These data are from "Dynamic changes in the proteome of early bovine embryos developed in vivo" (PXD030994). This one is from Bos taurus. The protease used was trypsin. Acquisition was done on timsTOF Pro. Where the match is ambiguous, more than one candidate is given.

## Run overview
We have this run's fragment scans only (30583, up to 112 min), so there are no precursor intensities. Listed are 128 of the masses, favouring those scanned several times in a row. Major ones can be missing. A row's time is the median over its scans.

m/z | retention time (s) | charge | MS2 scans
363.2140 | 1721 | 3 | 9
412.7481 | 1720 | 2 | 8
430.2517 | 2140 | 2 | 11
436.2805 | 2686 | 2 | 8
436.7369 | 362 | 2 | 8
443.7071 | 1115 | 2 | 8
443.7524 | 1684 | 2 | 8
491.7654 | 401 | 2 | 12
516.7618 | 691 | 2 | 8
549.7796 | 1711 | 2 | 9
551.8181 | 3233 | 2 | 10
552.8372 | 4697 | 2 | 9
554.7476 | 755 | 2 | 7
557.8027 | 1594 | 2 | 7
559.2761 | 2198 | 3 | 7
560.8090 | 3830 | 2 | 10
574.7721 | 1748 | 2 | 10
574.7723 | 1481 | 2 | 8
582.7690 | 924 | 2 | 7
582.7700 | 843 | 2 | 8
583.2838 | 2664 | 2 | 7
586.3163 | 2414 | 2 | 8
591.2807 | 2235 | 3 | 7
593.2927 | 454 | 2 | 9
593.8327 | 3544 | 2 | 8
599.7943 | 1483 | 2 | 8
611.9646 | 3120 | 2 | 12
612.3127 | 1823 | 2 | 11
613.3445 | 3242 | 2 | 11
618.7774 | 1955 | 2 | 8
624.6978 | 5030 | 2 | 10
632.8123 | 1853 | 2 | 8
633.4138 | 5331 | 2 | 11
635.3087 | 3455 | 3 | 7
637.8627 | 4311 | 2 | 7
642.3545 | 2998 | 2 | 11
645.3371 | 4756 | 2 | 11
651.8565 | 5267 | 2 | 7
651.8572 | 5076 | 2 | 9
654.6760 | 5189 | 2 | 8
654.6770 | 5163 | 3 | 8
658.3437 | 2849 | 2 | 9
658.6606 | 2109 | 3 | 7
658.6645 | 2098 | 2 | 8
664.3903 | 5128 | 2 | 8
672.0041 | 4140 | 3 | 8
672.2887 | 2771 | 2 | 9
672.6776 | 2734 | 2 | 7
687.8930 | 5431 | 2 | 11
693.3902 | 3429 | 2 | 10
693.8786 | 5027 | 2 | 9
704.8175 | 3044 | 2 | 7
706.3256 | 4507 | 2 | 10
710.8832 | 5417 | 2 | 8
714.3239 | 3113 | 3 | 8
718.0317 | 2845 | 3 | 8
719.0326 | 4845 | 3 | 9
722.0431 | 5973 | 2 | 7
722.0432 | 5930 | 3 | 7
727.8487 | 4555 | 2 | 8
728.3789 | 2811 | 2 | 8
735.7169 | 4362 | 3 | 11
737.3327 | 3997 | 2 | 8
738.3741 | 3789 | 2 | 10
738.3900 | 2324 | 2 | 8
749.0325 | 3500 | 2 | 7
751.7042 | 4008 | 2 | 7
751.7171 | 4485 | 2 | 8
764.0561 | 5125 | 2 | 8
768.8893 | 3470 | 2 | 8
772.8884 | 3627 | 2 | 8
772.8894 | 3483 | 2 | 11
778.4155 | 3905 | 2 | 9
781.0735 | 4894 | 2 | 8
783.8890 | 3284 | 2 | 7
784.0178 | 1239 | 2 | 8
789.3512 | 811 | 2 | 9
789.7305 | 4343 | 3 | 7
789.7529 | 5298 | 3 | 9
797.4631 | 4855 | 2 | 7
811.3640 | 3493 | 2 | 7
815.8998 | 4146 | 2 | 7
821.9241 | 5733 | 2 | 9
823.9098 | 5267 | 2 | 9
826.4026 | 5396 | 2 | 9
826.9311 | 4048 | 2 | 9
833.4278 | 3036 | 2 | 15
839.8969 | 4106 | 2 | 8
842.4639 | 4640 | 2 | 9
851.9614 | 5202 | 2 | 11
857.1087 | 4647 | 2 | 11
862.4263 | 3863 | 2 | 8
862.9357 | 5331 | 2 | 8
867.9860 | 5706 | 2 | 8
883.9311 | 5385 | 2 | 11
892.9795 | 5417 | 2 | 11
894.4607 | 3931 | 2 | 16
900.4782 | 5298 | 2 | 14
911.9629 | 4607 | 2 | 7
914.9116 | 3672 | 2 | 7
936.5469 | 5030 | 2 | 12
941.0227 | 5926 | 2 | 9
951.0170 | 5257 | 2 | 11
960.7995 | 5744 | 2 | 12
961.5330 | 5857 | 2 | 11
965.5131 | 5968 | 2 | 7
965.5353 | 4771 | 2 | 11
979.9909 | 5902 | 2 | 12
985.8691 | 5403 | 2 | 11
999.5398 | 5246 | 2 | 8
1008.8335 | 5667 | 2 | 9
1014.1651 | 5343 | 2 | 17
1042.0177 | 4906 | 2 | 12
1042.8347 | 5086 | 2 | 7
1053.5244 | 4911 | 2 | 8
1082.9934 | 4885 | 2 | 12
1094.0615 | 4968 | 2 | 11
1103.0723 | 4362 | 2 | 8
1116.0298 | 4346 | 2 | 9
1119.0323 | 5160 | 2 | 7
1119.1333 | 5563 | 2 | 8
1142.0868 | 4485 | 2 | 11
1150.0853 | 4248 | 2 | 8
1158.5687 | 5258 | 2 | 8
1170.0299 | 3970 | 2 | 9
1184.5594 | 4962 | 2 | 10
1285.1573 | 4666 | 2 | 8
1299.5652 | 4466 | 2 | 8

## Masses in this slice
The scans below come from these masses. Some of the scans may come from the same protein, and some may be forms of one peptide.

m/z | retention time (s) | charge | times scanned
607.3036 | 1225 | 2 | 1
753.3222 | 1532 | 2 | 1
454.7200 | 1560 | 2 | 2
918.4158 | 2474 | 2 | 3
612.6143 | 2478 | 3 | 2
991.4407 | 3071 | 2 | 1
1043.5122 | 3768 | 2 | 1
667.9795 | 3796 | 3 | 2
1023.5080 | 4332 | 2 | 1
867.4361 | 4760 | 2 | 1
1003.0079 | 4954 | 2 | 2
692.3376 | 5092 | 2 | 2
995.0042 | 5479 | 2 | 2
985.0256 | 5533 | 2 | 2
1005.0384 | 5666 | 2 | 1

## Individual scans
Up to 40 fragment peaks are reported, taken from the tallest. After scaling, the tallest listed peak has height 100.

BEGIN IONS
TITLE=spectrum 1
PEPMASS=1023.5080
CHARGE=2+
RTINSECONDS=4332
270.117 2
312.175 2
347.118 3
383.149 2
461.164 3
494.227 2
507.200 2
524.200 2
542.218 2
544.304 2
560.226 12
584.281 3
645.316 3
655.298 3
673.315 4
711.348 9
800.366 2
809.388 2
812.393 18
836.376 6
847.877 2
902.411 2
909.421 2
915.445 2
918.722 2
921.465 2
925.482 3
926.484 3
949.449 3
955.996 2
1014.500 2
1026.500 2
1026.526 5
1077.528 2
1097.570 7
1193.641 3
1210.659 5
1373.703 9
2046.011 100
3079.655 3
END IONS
Likeliest peptide: DGSSGGVIYLATITGAGVDHR, probability 0.99
Annotation:
312.175 → y2
347.118 → b4
461.164 → b6
542.218 → b7-H2O
560.226 → b7
645.316 → a8
655.298 → b8-H2O
673.315 → b8
711.348 → y7
812.393 → y8
836.376 → b9
921.465 → a10
925.482 → y9
949.449 → b10
1014.500 → parent-H2O++
1026.526 → y10
1097.570 → y11
1193.641 → y12-NH3
1210.659 → y12
1373.703 → y13
2046.011 → parent

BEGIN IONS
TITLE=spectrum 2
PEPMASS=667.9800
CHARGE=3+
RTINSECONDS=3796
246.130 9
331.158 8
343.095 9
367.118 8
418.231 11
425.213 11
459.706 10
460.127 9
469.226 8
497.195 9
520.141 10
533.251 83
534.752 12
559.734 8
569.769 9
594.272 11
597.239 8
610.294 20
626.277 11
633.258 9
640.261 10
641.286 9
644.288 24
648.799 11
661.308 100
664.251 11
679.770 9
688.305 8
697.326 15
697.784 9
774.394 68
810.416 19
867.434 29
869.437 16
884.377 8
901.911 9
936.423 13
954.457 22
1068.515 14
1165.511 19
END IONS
Likeliest peptide: SLMHLDLGSNC(cam)LQDDGVK, probability 0.99
Annotation:
331.158 → y6++
418.231 → y4
425.213 → b8-H2O++
469.226 → b4
533.251 → y5
534.752 → b10++
559.734 → y10-NH3++
644.288 → y6-NH3
661.308 → y6
697.326 → b6
774.394 → y7
810.416 → b7
867.434 → b8
954.457 → b9
1068.515 → b10

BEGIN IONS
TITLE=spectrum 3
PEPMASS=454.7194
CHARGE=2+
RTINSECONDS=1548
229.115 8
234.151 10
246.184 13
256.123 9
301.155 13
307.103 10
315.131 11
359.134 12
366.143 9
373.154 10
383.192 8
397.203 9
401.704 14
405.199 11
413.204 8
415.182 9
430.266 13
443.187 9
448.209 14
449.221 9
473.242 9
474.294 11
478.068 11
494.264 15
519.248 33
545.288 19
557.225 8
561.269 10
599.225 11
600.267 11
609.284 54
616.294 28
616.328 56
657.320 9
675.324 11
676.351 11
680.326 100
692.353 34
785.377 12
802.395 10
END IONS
Likeliest peptide: DLADLM(ox)SK, probability 0.98
Annotation:
229.115 → b2
397.203 → y7++
415.182 → b4
430.266 → y4-CH4SO
494.264 → y4
545.288 → y5-CH4SO
609.284 → y5
616.328 → y6-CH4SO
680.326 → y6

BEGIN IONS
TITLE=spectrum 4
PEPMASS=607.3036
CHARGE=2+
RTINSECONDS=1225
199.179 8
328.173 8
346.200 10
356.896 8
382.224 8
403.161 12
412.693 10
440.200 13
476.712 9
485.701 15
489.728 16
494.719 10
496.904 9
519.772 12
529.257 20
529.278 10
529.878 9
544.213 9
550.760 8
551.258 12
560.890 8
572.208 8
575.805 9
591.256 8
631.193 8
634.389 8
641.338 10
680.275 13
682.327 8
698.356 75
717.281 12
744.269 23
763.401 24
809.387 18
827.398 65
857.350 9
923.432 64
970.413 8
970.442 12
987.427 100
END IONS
Likeliest peptide: LLC(cam)EGLM(ox)HPK, probability 0.99
Annotation:
199.179 → a2
403.161 → int(LC(cam)E)
476.712 → b8-H2O++
485.701 → y8-NH3++
550.760 → y9++
641.338 → y5
698.356 → y6
763.401 → y7-CH4SO
809.387 → y7-H2O
827.398 → y7
923.432 → y8-CH4SO
970.413 → y8-NH3
970.442 → b8
987.427 → y8

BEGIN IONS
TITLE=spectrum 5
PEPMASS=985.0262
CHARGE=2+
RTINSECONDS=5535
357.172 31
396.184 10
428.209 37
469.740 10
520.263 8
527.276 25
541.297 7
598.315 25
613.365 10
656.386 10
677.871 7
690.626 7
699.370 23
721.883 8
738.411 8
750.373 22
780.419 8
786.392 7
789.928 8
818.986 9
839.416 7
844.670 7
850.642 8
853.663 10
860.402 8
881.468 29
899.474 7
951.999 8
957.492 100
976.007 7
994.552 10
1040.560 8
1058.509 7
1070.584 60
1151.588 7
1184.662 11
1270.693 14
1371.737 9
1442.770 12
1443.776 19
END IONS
Likeliest peptide: DIQAVATSLLPLTEDNLR, probability 0.90
Annotation:
357.172 → b3
428.209 → b4
527.276 → b5
598.315 → b6
721.883 → y13++
786.392 → b8
881.468 → b9-H2O
899.474 → b9
957.492 → y8
976.007 → parent-H2O++
994.552 → b10-H2O
1070.584 → y9
1270.693 → y11
1371.737 → y12
1442.770 → y13
1443.776 → y13 isotope

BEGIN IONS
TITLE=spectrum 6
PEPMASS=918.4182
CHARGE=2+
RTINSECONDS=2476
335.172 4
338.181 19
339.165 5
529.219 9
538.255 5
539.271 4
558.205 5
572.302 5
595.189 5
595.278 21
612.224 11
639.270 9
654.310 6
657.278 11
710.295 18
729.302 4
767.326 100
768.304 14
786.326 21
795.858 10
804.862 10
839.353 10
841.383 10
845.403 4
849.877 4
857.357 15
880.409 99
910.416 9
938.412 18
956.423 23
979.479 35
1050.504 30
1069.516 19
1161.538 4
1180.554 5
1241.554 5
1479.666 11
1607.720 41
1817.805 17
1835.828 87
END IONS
Likeliest peptide: EVQGDQEAVLGDGAEYR, probability 0.99
Annotation:
338.181 → y2
339.165 → b3-H2O
529.219 → b5
538.255 → y4
595.278 → y5
639.270 → b6-H2O
654.310 → y12++
657.278 → b6
710.295 → y6
767.326 → y7
768.304 → b7-H2O
786.326 → b7
795.858 → y15-NH3++
839.353 → b8-H2O
857.357 → b8
880.409 → y8
938.412 → b9-H2O
956.423 → b9
979.479 → y9
1050.504 → y10
1069.516 → b10
1161.538 → y11-H2O
1241.554 → b12
1479.666 → y14
1607.720 → y15
1835.828 → parent

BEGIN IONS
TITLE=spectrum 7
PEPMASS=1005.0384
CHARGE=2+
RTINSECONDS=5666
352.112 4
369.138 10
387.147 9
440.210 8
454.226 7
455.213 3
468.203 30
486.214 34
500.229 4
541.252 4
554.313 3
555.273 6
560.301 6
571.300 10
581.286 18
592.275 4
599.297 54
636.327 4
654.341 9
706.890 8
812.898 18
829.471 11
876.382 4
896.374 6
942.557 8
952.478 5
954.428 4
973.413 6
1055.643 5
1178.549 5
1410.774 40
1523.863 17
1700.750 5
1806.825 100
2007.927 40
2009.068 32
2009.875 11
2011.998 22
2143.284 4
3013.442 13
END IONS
Likeliest peptide: EQEVLPEEILNQLEVVK, probability 0.90
Annotation:
369.138 → b3-H2O
387.147 → b3
468.203 → b4-H2O
486.214 → b4
571.300 → a5
581.286 → b5-H2O
599.297 → b5
829.471 → y7
942.557 → y8
954.428 → b8
1055.643 → y9
1410.774 → y12
1523.863 → y13
2009.068 → parent

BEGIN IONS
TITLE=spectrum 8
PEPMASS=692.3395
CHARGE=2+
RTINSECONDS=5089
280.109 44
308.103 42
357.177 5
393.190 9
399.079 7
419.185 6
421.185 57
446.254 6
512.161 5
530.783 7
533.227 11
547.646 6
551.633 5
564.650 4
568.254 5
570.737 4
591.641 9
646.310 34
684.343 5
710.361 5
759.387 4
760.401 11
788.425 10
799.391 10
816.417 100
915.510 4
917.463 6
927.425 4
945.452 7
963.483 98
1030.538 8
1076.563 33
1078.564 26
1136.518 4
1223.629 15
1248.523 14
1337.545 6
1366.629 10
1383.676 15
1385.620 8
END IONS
Likeliest peptide: C(cam)FLFGLLNEDR, probability 0.99
Annotation:
280.109 → a2
308.103 → b2
393.190 → a3
419.185 → y3
421.185 → b3
533.227 → y4
568.254 → b4
646.310 → y5
759.387 → y6
799.391 → y7-NH3
816.417 → y7
963.483 → y8
1076.563 → y9
1223.629 → y10

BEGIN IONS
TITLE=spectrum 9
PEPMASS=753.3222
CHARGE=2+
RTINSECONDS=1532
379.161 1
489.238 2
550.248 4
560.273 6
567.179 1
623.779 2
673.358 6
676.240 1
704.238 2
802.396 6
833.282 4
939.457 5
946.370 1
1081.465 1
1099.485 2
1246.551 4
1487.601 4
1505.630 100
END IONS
Likeliest peptide: SGDFC(cam)HEIAQEGR, probability 0.99
Annotation:
489.238 → y4
550.248 → y9++
560.273 → y5
567.179 → b5
623.779 → y10++
673.358 → y6
676.240 → a6
704.238 → b6
802.396 → y7
833.282 → b7
939.457 → y8
946.370 → b8
1081.465 → y9-H2O
1099.485 → y9
1246.551 → y10
1505.630 → parent

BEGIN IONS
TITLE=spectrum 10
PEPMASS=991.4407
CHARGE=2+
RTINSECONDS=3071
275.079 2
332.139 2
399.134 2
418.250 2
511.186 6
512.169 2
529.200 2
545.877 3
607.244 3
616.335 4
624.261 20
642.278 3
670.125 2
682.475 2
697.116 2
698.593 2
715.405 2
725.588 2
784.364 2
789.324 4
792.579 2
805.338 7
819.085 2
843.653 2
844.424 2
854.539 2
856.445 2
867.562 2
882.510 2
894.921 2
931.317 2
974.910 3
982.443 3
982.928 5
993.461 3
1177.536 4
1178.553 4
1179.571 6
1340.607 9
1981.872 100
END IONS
Likeliest peptide: EGGGNNLYGEEM(ox)VQALER, probability 0.90
Annotation:
511.186 → b6-H2O
512.169 → b6-NH3
529.200 → b6
616.335 → y5
624.261 → b7-H2O
642.278 → b7
715.405 → y6
784.364 → y13++
805.338 → b8
844.424 → y7-H2O
982.443 → parent-H2O++
982.928 → parent-NH3++
1177.536 → y10
1340.607 → y11
1981.872 → parent

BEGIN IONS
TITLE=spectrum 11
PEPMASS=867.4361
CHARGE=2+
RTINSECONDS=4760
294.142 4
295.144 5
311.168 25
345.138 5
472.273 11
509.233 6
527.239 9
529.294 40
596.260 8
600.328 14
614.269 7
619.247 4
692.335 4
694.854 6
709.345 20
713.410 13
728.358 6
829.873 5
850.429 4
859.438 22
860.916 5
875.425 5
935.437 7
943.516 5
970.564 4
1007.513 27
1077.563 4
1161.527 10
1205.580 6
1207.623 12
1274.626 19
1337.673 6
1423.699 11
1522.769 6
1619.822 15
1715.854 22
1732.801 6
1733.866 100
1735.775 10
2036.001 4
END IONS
Likeliest peptide: NPVSESIFM(ox)LAGPDLK, probability 0.99
Annotation:
294.142 → b3-NH3
311.168 → b3
472.273 → y4
509.233 → b5-H2O
527.239 → b5
529.294 → y5
596.260 → b6-H2O
600.328 → y6
614.269 → b6
709.345 → b7-H2O
713.410 → y7
943.516 → y9-CH4SO
1007.513 → y9
1205.580 → b11
1207.623 → y11
1423.699 → y13
1522.769 → y14
1619.822 → y15
1733.866 → parent

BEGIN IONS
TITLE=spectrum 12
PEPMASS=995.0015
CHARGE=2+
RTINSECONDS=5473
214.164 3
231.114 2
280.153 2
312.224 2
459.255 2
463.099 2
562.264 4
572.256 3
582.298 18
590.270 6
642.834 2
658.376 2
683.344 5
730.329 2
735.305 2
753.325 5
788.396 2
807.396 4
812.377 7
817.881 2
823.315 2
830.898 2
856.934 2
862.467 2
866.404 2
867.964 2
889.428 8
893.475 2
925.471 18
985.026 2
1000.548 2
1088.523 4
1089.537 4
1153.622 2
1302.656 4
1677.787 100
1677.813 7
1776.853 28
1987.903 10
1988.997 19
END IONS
Likeliest peptide: VIVPMM(ox)TLYLETPYFR, probability 0.85; VIVPM(ox)MTLYLETPYFR, probability 0.15
Annotation, taking the likeliest candidate:
312.224 → b3
582.298 → y4
642.834 → y10-H2O++
683.344 → y5
753.325 → int(PMM(ox)TLY)
788.396 → b7
812.377 → y6
925.471 → y7
1000.548 → b9-CH4SO
1088.523 → y8
1302.656 → y10
1677.787 → y13
1776.853 → y14
1988.997 → parent

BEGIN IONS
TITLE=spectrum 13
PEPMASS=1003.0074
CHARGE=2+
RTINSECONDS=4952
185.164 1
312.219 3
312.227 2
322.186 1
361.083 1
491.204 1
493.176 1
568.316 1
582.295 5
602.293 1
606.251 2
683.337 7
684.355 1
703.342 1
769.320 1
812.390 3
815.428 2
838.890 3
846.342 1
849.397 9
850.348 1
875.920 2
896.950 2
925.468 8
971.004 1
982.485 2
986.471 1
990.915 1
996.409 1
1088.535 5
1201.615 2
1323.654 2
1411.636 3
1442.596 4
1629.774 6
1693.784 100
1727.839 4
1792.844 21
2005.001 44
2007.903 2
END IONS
Relative to scan 12, this peptide measures about 16.01 Da heavier. Recurring here: scan 12's b3, y4, y5, y6, y7 and y8. Moved by the same mass: scan 12's y13 to 1693.784, y14 to 1792.844.
Likeliest peptide: VIVPM(ox)M(ox)TLYLETPYFR, probability 0.99
Annotation:
185.164 → a2
312.227 → b3
322.186 → y2
493.176 → int(PM(ox)M(ox)T)
582.295 → y4
683.337 → y5
703.342 → b6
769.320 → int(PM(ox)M(ox)TLY)
812.390 → y6
838.890 → y13-NH3++
925.468 → y7
971.004 → parent-CH4SO++
1088.535 → y8
1201.615 → y9
1693.784 → y13
1792.844 → y14
2005.001 → parent

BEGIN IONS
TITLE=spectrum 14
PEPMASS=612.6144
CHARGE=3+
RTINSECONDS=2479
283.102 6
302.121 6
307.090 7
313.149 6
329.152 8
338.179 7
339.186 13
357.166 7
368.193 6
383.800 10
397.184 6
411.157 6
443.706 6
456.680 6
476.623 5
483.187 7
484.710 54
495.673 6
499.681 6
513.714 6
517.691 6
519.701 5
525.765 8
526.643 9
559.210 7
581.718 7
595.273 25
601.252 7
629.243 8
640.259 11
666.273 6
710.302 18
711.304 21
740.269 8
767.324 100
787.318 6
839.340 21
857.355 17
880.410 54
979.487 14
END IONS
The same neutral mass as scan 6, at another charge and at about the same time. The peaks in common include that scan's b8, y2, y5, y6, y7, y8 and y9.
Likeliest peptide: EVQGDQEAVLGDGAEYR, probability 0.90
Annotation:
338.179 → y2
357.166 → b3
525.765 → y10++
595.273 → y5
640.259 → b6-NH3
710.302 → y6
767.324 → y7
839.340 → b8-H2O
857.355 → b8
880.410 → y8
979.487 → y9

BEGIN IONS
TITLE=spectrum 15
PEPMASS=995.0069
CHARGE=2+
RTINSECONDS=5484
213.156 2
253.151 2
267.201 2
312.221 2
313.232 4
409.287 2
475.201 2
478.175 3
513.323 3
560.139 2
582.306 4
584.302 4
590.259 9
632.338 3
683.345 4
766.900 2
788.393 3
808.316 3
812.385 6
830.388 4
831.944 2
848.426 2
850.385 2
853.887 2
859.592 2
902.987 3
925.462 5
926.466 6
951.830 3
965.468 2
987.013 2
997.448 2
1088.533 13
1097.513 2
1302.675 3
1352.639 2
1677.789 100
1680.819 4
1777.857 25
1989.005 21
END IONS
The same precursor as scan 12 and at about the same time. The peaks in common include that scan's b7, y4, y5, y6, y7, y8, y10 and y13.
Likeliest peptide: VIVPMM(ox)TLYLETPYFR, probability 0.85; VIVPM(ox)MTLYLETPYFR, probability 0.15
Annotation, taking the likeliest candidate:
213.156 → b2
312.221 → b3
409.287 → b4
475.201 → int(VPMM(ox))
582.306 → y4
590.259 → int(PMM(ox)TL)
683.345 → y5
788.393 → b7
812.385 → y6
830.388 → y13-H2O++
925.462 → y7
1088.533 → y8
1302.675 → y10
1677.789 → y13
1989.005 → parent

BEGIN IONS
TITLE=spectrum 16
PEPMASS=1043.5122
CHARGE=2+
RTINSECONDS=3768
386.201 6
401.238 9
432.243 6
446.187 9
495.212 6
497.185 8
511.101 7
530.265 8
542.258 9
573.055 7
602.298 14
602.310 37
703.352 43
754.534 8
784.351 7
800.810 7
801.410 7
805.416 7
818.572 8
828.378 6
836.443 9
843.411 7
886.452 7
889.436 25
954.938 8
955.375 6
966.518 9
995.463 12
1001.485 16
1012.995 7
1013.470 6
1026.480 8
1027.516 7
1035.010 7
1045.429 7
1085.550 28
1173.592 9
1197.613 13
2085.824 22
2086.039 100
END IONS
Likeliest peptide: TTVVNDNGLSPVWTPTQEK, probability 0.90
Annotation:
386.201 → y3-H2O
401.238 → b4
602.310 → y5
703.352 → y6
784.351 → b8-NH3
843.411 → y15++
889.436 → y7
1001.485 → b10
1035.010 → parent-NH3++
1085.550 → y9
1197.613 → b12
2086.039 → parent

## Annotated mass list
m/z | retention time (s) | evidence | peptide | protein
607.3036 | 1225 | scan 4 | LLC(cam)EGLM(ox)HPK | NLRP14
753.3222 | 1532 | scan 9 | SGDFC(cam)HEIAQEGR | NLRP14
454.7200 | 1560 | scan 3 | DLADLM(ox)SK | NLRP14
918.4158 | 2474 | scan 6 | EVQGDQEAVLGDGAEYR | NLRP14
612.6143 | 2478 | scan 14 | EVQGDQEAVLGDGAEYR | NLRP14
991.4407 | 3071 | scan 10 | EGGGNNLYGEEM(ox)VQALER | GSS
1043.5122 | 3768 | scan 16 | TTVVNDNGLSPVWTPTQEK | PLCG2
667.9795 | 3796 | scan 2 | SLMHLDLGSNC(cam)LQDDGVK | NLRP14
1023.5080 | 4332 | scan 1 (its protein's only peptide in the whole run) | DGSSGGVIYLATITGAGVDHR | PSMB9 (rests on one peptide)
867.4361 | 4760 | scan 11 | NPVSESIFM(ox)LAGPDLK | GDAP2
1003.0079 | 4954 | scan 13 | VIVPM(ox)M(ox)TLYLETPYFR | SERPINA3-7
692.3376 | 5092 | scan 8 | C(cam)FLFGLLNEDR | NLRP14
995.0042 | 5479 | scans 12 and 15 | VIVPMM(ox)TLYLETPYFR (site uncertain) | SERPINA3-7
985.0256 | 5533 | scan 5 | DIQAVATSLLPLTEDNLR | SHFL
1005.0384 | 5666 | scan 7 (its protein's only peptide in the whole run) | EQEVLPEEILNQLEVVK | CXHXorf38 (rests on one peptide)

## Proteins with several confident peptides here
- Scans 2, 3, 4, 6, 8, 9 and 14: 6 peptides of NLR family pyrin domain containing 14 (NLRP14, A0A3Q1LRH3). These scans cover residues 58-65, 112-128, 148-160, 531-541, 808-817 and 904-921 of its 1096 residues.